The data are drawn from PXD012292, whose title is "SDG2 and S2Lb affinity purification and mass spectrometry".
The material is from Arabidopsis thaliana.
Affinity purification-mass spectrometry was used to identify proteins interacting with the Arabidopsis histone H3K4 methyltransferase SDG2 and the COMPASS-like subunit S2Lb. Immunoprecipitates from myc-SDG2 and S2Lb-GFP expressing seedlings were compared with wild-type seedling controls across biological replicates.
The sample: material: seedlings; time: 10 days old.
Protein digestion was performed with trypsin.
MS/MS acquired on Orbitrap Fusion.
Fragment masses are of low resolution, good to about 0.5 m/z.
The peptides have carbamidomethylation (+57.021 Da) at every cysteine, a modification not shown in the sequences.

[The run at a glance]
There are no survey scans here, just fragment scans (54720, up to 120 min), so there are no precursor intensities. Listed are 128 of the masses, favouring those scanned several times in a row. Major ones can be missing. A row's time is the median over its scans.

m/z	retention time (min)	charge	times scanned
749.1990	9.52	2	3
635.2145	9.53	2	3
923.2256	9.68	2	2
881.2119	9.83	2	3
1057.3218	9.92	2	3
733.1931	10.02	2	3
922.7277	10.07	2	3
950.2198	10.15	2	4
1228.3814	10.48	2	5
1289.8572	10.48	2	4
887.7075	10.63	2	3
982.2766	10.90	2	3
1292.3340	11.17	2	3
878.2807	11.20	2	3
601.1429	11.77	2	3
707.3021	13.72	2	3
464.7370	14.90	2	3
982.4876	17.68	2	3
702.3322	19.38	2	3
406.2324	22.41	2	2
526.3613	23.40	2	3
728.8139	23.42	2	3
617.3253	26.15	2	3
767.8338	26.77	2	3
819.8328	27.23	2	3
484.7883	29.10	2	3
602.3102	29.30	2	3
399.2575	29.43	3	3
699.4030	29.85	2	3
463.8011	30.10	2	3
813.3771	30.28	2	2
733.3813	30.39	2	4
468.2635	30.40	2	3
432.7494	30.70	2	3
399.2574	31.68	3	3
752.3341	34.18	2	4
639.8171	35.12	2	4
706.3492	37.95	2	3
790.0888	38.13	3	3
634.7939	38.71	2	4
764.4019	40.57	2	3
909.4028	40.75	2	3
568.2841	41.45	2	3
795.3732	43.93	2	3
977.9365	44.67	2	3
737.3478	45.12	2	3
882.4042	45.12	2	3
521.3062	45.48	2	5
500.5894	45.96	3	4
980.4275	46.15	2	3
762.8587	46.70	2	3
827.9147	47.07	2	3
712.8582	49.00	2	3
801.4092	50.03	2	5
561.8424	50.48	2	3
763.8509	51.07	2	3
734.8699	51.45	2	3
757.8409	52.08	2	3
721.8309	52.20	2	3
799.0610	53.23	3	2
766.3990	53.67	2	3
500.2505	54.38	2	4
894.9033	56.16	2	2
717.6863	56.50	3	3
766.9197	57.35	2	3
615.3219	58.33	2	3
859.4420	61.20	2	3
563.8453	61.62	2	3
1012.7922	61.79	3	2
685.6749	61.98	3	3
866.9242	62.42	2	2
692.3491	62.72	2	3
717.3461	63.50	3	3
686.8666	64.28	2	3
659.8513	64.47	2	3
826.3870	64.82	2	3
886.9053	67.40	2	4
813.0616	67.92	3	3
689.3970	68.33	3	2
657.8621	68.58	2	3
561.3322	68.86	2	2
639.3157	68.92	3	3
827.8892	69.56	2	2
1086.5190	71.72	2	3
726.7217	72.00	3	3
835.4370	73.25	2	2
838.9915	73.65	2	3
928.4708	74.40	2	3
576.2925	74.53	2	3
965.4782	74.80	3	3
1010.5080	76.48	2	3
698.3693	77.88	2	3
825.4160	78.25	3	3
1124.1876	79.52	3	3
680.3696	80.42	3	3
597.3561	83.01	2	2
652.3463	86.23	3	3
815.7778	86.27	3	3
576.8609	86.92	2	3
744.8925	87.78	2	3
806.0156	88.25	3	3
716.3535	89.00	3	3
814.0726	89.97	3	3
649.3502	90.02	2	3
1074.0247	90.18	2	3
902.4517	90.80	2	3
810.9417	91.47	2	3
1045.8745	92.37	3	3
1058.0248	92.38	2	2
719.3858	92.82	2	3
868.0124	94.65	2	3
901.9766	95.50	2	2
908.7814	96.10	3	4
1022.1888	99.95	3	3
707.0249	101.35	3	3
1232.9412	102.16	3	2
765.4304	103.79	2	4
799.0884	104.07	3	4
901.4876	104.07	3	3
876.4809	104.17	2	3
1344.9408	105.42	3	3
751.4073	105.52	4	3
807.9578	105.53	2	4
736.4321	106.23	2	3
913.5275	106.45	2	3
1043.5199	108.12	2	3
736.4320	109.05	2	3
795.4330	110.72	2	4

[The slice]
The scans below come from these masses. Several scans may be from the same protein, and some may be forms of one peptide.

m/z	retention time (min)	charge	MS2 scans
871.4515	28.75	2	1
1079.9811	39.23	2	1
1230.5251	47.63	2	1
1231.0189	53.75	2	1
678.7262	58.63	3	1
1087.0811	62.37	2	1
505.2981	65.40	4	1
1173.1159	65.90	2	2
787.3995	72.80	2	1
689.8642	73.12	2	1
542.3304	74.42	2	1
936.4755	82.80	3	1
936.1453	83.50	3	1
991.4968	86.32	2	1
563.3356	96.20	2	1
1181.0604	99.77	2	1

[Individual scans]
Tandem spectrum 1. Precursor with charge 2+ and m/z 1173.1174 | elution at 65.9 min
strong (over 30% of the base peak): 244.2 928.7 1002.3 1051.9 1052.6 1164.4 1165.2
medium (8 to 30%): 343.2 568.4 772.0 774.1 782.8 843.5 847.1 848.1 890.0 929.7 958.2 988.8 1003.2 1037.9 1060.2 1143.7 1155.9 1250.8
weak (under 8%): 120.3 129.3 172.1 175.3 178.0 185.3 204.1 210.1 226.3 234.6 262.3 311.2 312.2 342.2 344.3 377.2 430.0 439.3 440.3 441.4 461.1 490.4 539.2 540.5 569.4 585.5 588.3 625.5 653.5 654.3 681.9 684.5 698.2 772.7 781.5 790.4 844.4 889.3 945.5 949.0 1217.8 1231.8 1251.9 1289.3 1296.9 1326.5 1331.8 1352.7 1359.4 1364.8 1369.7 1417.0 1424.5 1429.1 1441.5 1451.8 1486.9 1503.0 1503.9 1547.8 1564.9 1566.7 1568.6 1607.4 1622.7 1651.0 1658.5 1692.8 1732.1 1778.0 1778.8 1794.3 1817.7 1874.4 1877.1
Peak assignments: y2 at 244.2; y3 at 343.2; y4 at 490.4; y5 at 653.5; y7 at 781.5; y12 at 1331.8; y17 at 1778.0; y18^2 at 958.2; y20^2 at 1060.2; b5 at 568.4; b6 at 625.5; b8 at 843.5; b12 at 1250.8; b13 at 1364.8; b14 at 1451.8; b15 at 1564.9; b15^2 at 782.8; b17 at 1692.8; b17^2 at 847.1; b18^2 at 928.7; b19^2 at 1002.3; b20^2 at 1051.9; b15-NH3 at 1547.8; b15-H2O^2 at 774.1; a5 at 540.5; precursor-H2O^2 at 1164.4; b5+i at 569.4; b12+i at 1251.9
Best hit: IIGFHGFAGNHVNSIGAYFVPK
P(correct): 99%

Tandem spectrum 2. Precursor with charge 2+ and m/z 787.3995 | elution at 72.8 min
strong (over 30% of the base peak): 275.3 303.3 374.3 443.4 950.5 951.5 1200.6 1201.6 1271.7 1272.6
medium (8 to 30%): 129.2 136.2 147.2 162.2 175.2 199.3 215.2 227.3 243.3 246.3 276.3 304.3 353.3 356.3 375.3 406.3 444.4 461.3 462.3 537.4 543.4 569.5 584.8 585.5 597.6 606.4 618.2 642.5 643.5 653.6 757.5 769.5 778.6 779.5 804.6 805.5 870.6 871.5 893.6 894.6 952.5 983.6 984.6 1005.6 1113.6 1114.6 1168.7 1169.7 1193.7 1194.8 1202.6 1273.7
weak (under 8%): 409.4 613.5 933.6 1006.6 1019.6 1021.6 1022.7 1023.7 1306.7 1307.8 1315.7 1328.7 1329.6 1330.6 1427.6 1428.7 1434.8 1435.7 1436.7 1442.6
Peak assignments: y1 at 147.2; y2 at 246.3; y3 at 409.4; y4 at 537.4; y8 at 893.6; y9 at 950.5; y10 at 1113.6; y11 at 1200.6; y12 at 1271.7; y13 at 1434.8; b2 at 303.3; b3 at 374.3; b4 at 461.3; b12 at 1328.7; b13 at 1427.6; y1-H2O at 129.2; y9-NH3 at 933.6; b3-H2O at 356.3; b4-H2O at 443.4; b5-H2O at 606.4; b10-H2O at 1019.6; a2 at 275.3; precursor-H2O^2 at 778.6; imm Y at 136.2; b3+i at 375.3; b4-H2O+i at 444.4; y9+i at 951.5; y10+i at 1114.6; y11+i at 1201.6; y12+i at 1272.6; y13+i at 1435.7
Best hit: (+26.02)-IYASYGGEGIQYVK
P(correct): 85%

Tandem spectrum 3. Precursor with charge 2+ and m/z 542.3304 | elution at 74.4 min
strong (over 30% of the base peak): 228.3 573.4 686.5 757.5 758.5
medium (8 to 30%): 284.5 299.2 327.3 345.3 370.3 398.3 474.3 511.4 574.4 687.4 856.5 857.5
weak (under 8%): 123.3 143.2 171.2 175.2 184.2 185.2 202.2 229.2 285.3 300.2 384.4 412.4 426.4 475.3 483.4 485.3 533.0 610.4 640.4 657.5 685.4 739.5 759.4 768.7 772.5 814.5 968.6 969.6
Peak assignments: y1 at 175.2; y3 at 345.3; y4 at 474.3; y5 at 573.4; y6 at 686.5; y7 at 757.5; y8 at 856.5; y9^2 at 485.3; b3 at 228.3; b4 at 327.3; b5 at 398.3; b6 at 511.4; b7 at 610.4; a4 at 299.2; a6 at 483.4; a5 or y7-H2O^2 at 370.3; y4+i at 475.3; y5+i at 574.4; y6+i at 687.4; y7+i at 758.5; y8+i at 857.5
Best hit: GGLVALVEGLR
P(correct): 99%

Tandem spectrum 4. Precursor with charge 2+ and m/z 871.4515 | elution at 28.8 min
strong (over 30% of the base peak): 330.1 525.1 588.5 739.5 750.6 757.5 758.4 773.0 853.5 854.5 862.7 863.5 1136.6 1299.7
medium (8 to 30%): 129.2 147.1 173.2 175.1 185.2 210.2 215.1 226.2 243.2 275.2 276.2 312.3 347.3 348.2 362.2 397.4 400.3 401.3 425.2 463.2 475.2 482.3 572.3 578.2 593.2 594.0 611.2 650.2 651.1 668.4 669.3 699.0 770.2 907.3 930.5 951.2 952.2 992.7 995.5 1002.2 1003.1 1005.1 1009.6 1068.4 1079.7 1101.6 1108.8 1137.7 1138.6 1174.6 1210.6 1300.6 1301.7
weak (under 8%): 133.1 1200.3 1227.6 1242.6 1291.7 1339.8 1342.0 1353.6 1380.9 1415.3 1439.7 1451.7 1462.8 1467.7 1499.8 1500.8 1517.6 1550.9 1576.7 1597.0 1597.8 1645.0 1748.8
Peak assignments: y1 at 147.1; y2 at 275.2; y5 at 588.5; y8 at 992.7; y9 at 1079.7; y10 at 1136.6; y11 at 1299.7; y13 at 1499.8; b2 at 243.2; b3 at 330.1; b13 at 1467.7; y1-H2O at 129.2; b3-H2O at 312.3; b4-H2O at 425.2; a2 at 215.1; a13 at 1439.7; a5 or b10^2 at 578.2; y13^2 or b7 at 750.6; precursor-H2O^2 at 862.7; y10+i at 1137.7; y11+i at 1300.6
Best hit: LESIYGSFEKPSEKK
P(correct): 98%

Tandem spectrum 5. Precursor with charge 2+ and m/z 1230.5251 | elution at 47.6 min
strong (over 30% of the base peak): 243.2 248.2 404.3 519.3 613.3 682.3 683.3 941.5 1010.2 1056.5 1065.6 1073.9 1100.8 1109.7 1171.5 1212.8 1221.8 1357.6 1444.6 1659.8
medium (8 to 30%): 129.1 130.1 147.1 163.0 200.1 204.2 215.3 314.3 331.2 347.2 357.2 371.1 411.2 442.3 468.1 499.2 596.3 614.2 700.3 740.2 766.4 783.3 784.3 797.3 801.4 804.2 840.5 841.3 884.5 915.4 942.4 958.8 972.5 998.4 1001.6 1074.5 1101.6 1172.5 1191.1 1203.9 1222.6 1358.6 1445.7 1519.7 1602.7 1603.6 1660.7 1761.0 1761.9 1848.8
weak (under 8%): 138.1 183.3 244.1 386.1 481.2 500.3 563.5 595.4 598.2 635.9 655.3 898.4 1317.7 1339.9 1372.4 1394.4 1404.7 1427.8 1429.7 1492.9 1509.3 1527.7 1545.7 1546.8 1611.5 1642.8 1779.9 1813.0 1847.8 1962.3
Peak assignments: y1 at 147.1; y2 at 248.2; y3 at 347.2; y4 at 404.3; y5 at 519.3; y6 at 682.3; y7 at 797.3; y8 at 884.5; y9 at 941.5; y10 at 1056.5; y11 at 1171.5; y12 at 1357.6; y13 at 1444.6; y14 at 1545.7; y15 at 1602.7; y16 at 1659.8; y18 at 1847.8; y20^2 at 1010.2; y21^2 at 1073.9; y22^2 at 1109.7; b2 at 243.2; b3 at 314.3; b4 at 442.3; b5 at 499.2; b6 at 613.3; b7 at 700.3; b8 at 801.4; b10 at 915.4; b14 at 1404.7; b15 at 1519.7; y1-H2O at 129.1; y14-H2O at 1527.7; y19-H2O^2 at 972.5; b5-H2O at 481.2; b6-H2O at 595.4; b6-NH3 at 596.3; b7-NH3 at 683.3; b8-H2O at 783.3; b8-NH3 at 784.3; b9-H2O at 840.5; b10-NH3 at 898.4; b11-H2O at 998.4; a2 at 215.3; precursor-H2O^2 at 1221.8; b6+i at 614.2; y9+i at 942.4; y11+i at 1172.5; y12+i at 1358.6; y13+i at 1445.7; y14+i at 1546.8; y15+i at 1603.6; y16+i at 1660.7
Best hit: LEAQGNSTGGTSWDDGSDYDGVTK
P(correct): 99%

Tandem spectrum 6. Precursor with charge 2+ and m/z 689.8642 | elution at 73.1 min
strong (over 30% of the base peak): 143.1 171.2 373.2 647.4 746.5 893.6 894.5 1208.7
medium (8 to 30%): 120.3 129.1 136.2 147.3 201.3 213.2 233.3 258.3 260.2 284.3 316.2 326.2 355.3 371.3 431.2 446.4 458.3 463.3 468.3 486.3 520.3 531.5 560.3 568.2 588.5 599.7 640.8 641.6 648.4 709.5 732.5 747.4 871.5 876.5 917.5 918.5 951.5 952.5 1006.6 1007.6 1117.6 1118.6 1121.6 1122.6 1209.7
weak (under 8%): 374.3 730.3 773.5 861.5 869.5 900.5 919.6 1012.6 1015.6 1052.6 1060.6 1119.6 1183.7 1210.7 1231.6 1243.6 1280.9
Peak assignments: y1 at 147.3; y2 at 260.2; y4 at 446.4; y5 at 560.3; y6 at 647.4; y7 at 746.5; y8 at 893.6; y9 at 1006.6; y10 at 1121.6; y11 at 1208.7; b2 at 171.2; b3 at 258.3; b4 at 373.2; b5 at 486.3; b7 at 732.5; b11 at 1119.6; y1-H2O at 129.1; y3-H2O at 371.3; y8-NH3 at 876.5; b5-H2O at 468.3; a2 at 143.1; a5 at 458.3; imm F at 120.3; b4+i at 374.3; y6+i at 648.4; y7+i at 747.4; y8+i at 894.5; y9+i at 1007.6; y10+i at 1122.6; y11+i at 1209.7
Best hit: GLSDLFVSNGELK
P(correct): 99%

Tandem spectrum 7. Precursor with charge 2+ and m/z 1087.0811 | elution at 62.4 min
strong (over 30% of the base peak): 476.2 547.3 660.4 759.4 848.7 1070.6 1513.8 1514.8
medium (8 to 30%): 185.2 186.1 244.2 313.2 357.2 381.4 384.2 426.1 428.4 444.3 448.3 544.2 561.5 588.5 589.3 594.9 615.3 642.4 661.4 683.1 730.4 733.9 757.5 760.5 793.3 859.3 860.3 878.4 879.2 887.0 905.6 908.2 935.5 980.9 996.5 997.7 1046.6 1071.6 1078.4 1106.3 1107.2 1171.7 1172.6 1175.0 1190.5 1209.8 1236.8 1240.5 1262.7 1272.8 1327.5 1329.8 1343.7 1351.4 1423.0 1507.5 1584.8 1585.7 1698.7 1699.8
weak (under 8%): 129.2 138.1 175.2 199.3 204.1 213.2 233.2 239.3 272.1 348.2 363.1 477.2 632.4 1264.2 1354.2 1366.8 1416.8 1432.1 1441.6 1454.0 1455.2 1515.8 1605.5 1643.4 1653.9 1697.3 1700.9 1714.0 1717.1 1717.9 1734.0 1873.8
Peak assignments: y7 at 759.4; y10 at 1070.6; y11 at 1171.7; y12 at 1272.8; y13 at 1329.8; y14 at 1416.8; y15 at 1513.8; y16 at 1584.8; b2 at 185.2; b4 at 313.2; b5 at 476.2; b6 at 589.3; b7 at 660.4; y1-H2O at 129.2; b7-H2O at 642.4; a5 at 448.3; a7 at 632.4; b8 or y15^2 at 757.5; precursor-H2O^2 at 1078.4; b5+i at 477.2; b7+i at 661.4; y7+i at 760.5; y10+i at 1071.6; y15+i at 1514.8; y16+i at 1585.7
Best hit: AIGAYLAPSGTTPLTPATQSQK
P(correct): 98%

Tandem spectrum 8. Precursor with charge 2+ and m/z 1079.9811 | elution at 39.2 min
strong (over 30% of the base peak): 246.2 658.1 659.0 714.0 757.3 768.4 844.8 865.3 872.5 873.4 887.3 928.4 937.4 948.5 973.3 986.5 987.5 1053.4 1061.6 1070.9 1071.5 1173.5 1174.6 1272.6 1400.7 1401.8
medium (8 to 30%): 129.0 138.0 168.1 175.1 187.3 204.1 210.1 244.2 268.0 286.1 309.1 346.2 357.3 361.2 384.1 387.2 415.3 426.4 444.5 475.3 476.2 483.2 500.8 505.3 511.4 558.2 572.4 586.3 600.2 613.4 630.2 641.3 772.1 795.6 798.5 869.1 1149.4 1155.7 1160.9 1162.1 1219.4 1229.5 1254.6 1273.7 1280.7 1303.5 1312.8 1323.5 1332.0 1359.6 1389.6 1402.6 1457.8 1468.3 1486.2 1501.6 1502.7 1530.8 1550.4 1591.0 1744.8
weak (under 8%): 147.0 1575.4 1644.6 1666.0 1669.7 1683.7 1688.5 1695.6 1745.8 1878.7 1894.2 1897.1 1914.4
Peak assignments: y1 at 147.0; y2 at 246.2; y3 at 361.2; y4 at 476.2; y5 at 613.4; y7 at 757.3; y8 at 872.5; y9 at 987.5; y10 at 1173.5; y11 at 1272.6; y13 at 1400.7; y14 at 1501.6; y16^2 at 844.8; y17 at 1744.8; y18^2 at 937.4; y19^2 at 973.3; b3 at 286.1; b4 at 415.3; b10 at 887.3; b11 at 986.5; b17 at 1683.7; y11-H2O at 1254.6; y16-H2O at 1669.7; b6-H2O at 511.4; b7-NH3 at 641.3; b9-H2O at 798.5; a2 at 187.3; a4 at 387.2; precursor-H2O^2 at 1070.9; y10+i at 1174.6; y11+i at 1273.7; y17+i at 1745.8
Best hit: LTAEGGETGAVWDDGSHDDVK
P(correct): 99%

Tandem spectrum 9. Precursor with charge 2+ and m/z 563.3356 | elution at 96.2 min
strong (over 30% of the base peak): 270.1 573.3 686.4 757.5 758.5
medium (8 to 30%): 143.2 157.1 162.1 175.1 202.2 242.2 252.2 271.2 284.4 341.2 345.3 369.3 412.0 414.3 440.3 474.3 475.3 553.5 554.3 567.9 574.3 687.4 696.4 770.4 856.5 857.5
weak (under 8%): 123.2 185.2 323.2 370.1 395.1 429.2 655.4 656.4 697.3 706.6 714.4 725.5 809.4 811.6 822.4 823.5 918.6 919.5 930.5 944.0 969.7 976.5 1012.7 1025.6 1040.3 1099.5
Against scan 3, the neutral mass is about 42.01 Da heavier. Recurring here: scan 3's y1, y3, y4, y5, y6, y7 and y8. Shifted by that mass: scan 3's b3 to 270.1, b4 to 369.3, b5 to 440.3.
Peak assignments: y1 at 175.1; y3 at 345.3; y4 at 474.3; y5 at 573.3; y6 at 686.4; y7 at 757.5; y8 at 856.5; y8^2 at 429.2; y9 at 969.7; b2 at 157.1; b3 at 270.1; b4 at 369.3; b5 at 440.3; b3-H2O at 252.2; a3 at 242.2; a4 at 341.2; precursor-H2O^2 at 554.3; b4+i at 370.1; y4+i at 475.3; y5+i at 574.3; y6+i at 687.4; y7+i at 758.5; y8+i at 857.5
Best hit: (+42.01)-GGLVALVEGLR
P(correct): 85%

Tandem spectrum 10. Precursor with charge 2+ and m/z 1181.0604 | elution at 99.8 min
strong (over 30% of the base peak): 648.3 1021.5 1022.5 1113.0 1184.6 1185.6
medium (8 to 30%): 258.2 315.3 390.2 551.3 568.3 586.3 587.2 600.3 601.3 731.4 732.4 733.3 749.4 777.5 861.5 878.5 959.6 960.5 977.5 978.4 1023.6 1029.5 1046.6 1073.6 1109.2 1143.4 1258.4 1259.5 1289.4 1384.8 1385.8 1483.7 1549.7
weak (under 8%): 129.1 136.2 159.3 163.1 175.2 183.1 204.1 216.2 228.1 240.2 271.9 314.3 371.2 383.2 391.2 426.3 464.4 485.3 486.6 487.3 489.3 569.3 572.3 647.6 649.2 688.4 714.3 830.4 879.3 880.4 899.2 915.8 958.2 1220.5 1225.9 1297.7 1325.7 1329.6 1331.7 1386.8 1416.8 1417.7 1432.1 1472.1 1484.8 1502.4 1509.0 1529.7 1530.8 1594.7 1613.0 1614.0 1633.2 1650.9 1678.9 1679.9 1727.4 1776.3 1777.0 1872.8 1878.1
Peak assignments: y4 at 464.4; y5 at 551.3; y6 at 648.3; y7 at 777.5; y9 at 1021.5; y10 at 1184.6; y11 at 1297.7; y12 at 1384.8; y13 at 1483.7; b2 at 258.2; b3 at 371.2; b4 at 485.3; b5 at 586.3; b6 at 749.4; b7 at 878.5; b8 at 977.5; y1-H2O at 129.1; y14-H2O at 1594.7; b2-H2O at 240.2; b5-H2O at 568.3; b6-H2O at 731.4; b7-NH3 at 861.5; b8-H2O at 959.6; b8-NH3 at 960.5; b9-H2O at 1046.6; imm Y at 136.2; y6+i at 649.2; b7+i at 879.3; y9+i at 1022.5; y10+i at 1185.6; y12+i at 1385.8; y13+i at 1484.8
Best hit: (+42.01)-TNLNTYEVSIYPFEPSTDTK
P(correct): 85%

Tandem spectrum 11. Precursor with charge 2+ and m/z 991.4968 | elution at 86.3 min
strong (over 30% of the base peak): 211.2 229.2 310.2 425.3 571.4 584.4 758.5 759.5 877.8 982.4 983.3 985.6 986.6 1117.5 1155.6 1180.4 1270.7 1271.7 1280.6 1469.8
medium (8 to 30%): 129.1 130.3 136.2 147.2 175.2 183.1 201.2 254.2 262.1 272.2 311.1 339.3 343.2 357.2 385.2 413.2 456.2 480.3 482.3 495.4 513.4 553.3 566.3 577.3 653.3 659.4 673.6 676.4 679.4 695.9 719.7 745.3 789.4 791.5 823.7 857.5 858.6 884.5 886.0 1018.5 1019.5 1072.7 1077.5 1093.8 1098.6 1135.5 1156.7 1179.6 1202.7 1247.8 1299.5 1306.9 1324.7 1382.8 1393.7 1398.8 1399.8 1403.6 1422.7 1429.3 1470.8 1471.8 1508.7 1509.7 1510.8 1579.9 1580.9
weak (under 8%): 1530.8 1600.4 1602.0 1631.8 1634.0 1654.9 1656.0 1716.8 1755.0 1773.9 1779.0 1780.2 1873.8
Peak assignments: y1 at 147.2; y2 at 262.1; y3 at 425.3; y6 at 758.5; y7 at 857.5; y9 at 985.6; y10 at 1098.6; y11 at 1155.6; y12 at 1270.7; y13 at 1398.8; y14 at 1469.8; y16 at 1654.9; y17^2 at 877.8; b2 at 229.2; b4 at 385.2; b5 at 513.4; b6 at 584.4; b9 at 884.5; y1-H2O at 129.1; b2-H2O at 211.2; b3-H2O at 310.2; b5-H2O at 495.4; b6-H2O at 566.3; a2 at 201.2; a4 at 357.2; precursor-H2O^2 at 982.4; imm Y at 136.2; y6+i at 759.5; y9+i at 986.6; y11+i at 1156.7; y12+i at 1271.7; y13+i at 1399.8; y14+i at 1470.8; y16+i at 1656.0
Best hit: (+42.01)-VSVGQAQDGIGAVSFVYDK
P(correct): 90%

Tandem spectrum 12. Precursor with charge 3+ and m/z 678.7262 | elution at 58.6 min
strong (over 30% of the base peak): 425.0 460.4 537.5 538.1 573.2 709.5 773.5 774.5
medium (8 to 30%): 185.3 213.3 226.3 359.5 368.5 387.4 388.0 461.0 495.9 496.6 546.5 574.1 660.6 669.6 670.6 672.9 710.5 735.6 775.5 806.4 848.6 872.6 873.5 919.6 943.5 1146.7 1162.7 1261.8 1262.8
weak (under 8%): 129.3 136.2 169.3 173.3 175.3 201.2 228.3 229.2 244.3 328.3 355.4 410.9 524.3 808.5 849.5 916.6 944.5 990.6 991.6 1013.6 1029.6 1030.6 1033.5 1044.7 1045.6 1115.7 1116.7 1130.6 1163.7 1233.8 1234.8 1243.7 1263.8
Peak assignments: y1 at 175.3; y7 at 773.5; y7^2 at 387.4; y8 at 872.6; y9 at 943.5; y10 at 1044.7; y11 at 1115.7; b7 at 735.6; b7^2 at 368.5; b8 at 848.6; b8^2 at 425.0; b9 at 919.6; b10 at 990.6; b10^2 at 495.9; b11^2 at 546.5; b12 at 1162.7; b13 at 1261.8; y2-H2O at 228.3; y2-NH3 at 229.2; b11-H2O^2 at 537.5; b12-H2O^2 at 573.2; b13-H2O at 1243.7; a1 at 129.3; b9^2 or b4-H2O at 460.4; precursor-H2O^3 at 672.9; y7+i at 774.5; b8+i at 849.5; y8+i at 873.5; y9+i at 944.5; b10+i at 991.6; y10+i at 1045.6; y11+i at 1116.7; b12+i at 1163.7; b13+i at 1262.8
Best hit: RHAIVSAIAATAVPALVM(+15.99)AR
P(correct): 90%

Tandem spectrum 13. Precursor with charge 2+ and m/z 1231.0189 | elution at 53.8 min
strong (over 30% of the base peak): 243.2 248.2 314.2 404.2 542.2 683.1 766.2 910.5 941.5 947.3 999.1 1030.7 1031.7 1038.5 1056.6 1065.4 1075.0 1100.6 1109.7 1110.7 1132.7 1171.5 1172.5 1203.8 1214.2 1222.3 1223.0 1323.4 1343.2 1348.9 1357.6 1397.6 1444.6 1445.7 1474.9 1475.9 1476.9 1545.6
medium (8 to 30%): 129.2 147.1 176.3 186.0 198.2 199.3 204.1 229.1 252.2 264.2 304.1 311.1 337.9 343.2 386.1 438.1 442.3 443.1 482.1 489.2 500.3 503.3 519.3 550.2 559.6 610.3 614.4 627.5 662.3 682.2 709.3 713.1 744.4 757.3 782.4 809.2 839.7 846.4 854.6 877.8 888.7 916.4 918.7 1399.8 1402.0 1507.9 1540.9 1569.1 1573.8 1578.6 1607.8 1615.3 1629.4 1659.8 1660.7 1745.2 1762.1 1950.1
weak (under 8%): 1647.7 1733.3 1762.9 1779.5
Relative to scan 5, the neutral mass is about 0.99 Da heavier. The peaks in common include that scan's y6, y9, y10, y11, y12, y13, y14 and y16.
Peak assignments: y1 at 147.1; y2 at 248.2; y4 at 404.2; y5 at 519.3; y6 at 682.2; y9 at 941.5; y10 at 1056.6; y11 at 1171.5; y12 at 1357.6; y13 at 1444.6; y14 at 1545.6; y16 at 1659.8; b2 at 243.2; b3 at 314.2; b4 at 442.3; b6 at 614.4; b10 at 916.4; b18 at 1779.5; y1-H2O at 129.2; b5-NH3 at 482.1; b17-NH3 at 1647.7; precursor-H2O^2 at 1222.3; y11+i at 1172.5; y13+i at 1445.7; y16+i at 1660.7
Best hit: LEAQGN(+0.98)STGGTSWDDGSDYDGVTK
P(correct): 55%
Could also be: LEAQ(+0.98)GNSTGGTSWDDGSDYDGVTK (45%)
Localization is not certain.

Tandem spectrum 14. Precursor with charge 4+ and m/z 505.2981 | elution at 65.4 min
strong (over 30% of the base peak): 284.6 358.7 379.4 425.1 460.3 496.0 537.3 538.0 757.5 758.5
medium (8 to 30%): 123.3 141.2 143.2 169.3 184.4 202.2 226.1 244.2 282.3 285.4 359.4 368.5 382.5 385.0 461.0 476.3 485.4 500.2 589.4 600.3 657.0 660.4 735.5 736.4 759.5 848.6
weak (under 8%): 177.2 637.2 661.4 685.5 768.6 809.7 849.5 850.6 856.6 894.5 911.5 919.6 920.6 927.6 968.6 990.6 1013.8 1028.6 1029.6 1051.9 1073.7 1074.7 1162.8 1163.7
Against scan 12, the neutral mass is about 15.99 Da lighter. Recurring here: scan 12's b7, b7^2, b8, b8^2, b9, b10, b10^2 and b12. Shifted by that mass, divided by the ion's charge: scan 12's y7 to 757.5, y7^2 to 379.4, y8 to 856.6, y9 to 927.6, y10 to 1028.6.
Peak assignments: y4 at 476.3; y5 at 589.4; y6 at 660.4; y7 at 757.5; y7^2 at 379.4; y8 at 856.6; y9 at 927.6; y10 at 1028.6; b7 at 735.5; b7^2 at 368.5; b8 at 848.6; b8^2 at 425.1; b9 at 919.6; b10 at 990.6; b10^2 at 496.0; b12 at 1162.8; b11-H2O at 1073.7; b11-H2O^2 at 537.3; b9^2 or b4-H2O at 460.3; y6+i at 661.4; b7+i at 736.4; y7+i at 758.5; b8+i at 849.5; b9+i at 920.6; y10+i at 1029.6
Best hit: RHAIVSAIAATAVPALVMAR
P(correct): 99%

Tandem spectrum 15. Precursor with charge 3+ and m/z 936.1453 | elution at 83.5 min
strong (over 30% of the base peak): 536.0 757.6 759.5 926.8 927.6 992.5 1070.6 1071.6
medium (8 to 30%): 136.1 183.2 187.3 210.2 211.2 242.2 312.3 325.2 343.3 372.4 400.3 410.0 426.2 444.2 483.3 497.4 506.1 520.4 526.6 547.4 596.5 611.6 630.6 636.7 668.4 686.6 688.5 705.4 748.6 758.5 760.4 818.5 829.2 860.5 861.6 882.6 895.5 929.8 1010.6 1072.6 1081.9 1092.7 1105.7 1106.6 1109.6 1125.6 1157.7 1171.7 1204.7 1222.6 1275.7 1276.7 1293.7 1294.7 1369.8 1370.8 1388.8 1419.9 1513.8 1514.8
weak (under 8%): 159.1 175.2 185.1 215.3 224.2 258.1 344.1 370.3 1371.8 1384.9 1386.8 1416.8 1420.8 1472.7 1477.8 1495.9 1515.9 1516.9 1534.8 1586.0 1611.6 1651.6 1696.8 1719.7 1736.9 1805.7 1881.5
Against scan 7, the neutral mass is about 633.27 Da heavier. Recurring here: scan 7's y7, y10, y11, y14 and y15. Shifted by that mass: that scan's b2 to 818.5 (b8 here), b5 to 1109.6 (b11 here), b6 to 1222.6 (b12 here), b7 to 1293.7 (b13 here).
Peak assignments: y7 at 759.5; y8 at 860.5; y10 at 1070.6; y10^2 at 536.0; y11 at 1171.7; y14 at 1416.8; y15 at 1513.8; y15^2 at 757.6; b3 at 258.1; b4^2 at 211.2; b5 at 520.4; b7 at 705.4; b8 at 818.5; b11 at 1109.6; b12 at 1222.6; b13 at 1293.7; b15 at 1477.8; b16 at 1534.8; b18 at 1736.9; y15-H2O at 1495.9; y15-H2O^2 at 748.6; b12-H2O at 1204.7; imm Y at 136.1; y7+i at 760.4; y8+i at 861.6; y10+i at 1071.6; b13+i at 1294.7; y15+i at 1514.8
Best hit: AGEYVNAIGAYLAPSGTTPLTPATQSQK
P(correct): 99%

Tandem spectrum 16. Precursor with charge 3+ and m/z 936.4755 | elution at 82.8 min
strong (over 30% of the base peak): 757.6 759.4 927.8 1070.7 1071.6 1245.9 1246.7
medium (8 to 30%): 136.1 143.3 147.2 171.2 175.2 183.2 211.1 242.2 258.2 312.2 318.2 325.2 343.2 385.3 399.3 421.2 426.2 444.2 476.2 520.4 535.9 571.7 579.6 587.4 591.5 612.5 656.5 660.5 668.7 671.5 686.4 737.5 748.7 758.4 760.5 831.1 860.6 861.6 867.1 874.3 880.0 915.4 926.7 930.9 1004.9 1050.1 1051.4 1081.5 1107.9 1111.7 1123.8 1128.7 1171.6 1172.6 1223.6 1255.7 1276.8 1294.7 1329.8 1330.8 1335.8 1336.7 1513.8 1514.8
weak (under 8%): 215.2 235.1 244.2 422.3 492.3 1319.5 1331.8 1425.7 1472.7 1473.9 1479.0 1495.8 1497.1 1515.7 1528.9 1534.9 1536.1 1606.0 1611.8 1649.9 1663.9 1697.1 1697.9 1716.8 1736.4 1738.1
Against scan 15, this peptide measures about 0.99 Da heavier. Recurring here: scan 15's b5, y7, y8, y10, y10^2, y11, y15 and y15^2.
Peak assignments: y1 at 147.2; y5 at 591.5; y7 at 759.4; y8 at 860.6; y10 at 1070.7; y10^2 at 535.9; y11 at 1171.6; y13 at 1329.8; y15 at 1513.8; y15^2 at 757.6; y17 at 1697.9; b4 at 421.2; b5 at 520.4; b12 at 1223.6; b13 at 1294.7; b15 at 1479.0; b18 at 1738.1; y12-NH3 at 1255.7; y15-H2O at 1495.8; b13-H2O at 1276.8; a5 at 492.3; b3 or y2-NH3 at 258.2; imm Y at 136.1; y7+i at 760.5; y8+i at 861.6; y10+i at 1071.6; y11+i at 1172.6; y13+i at 1330.8; y15+i at 1514.8
Best hit: AGEYVN(+0.98)AIGAYLAPSGTTPLTPATQSQK
P(correct): 95%

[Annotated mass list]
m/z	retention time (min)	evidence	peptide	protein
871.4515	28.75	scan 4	LESIYGSFEKPSEKK	RPL4D (or a close relative)
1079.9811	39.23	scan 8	LTAEGGETGAVWDDGSHDDVK	JAL34
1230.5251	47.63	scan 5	LEAQGNSTGGTSWDDGSDYDGVTK	JAL34
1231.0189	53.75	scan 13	LEAQGN(+0.98)STGGTSWDDGSDYDGVTK (site uncertain)	JAL34
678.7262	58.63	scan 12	RHAIVSAIAATAVPALVM(+15.99)AR	RPL4D (or a close relative)
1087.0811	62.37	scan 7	AIGAYLAPSGTTPLTPATQSQK	JAL34
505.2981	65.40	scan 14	RHAIVSAIAATAVPALVMAR	RPL4D (or a close relative)
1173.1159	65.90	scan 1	IIGFHGFAGNHVNSIGAYFVPK	JAL34
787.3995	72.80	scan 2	(+26.02)-IYASYGGEGIQYVK	JAL34
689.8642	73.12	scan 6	GLSDLFVSNGELK	GGT1
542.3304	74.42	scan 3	GGLVALVEGLR	RPS1
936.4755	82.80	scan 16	AGEYVN(+0.98)AIGAYLAPSGTTPLTPATQSQK	JAL34
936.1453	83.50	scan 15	AGEYVNAIGAYLAPSGTTPLTPATQSQK	JAL34
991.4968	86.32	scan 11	(+42.01)-VSVGQAQDGIGAVSFVYDK	JAL34
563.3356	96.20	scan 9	(+42.01)-GGLVALVEGLR	RPS1
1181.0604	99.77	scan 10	(+42.01)-TNLNTYEVSIYPFEPSTDTK	JAL34

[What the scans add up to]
- Scans 1, 2, 5, 7, 8, 10, 11, 13, 15 and 16: 8 peptides of Jacalin-related lectin 34 (JAL34, O04310). These scans cover residues 255-292, 346-365, 375-396, 409-429, 535-562 and 585-603 of its 705 residues.
- Scans 4, 12 and 14: 2 peptides of Large ribosomal subunit protein uL4y (RPL4D, P49691). These scans cover residues 127-146 and 267-281 of its 407 residues. Each could also come from a close relative.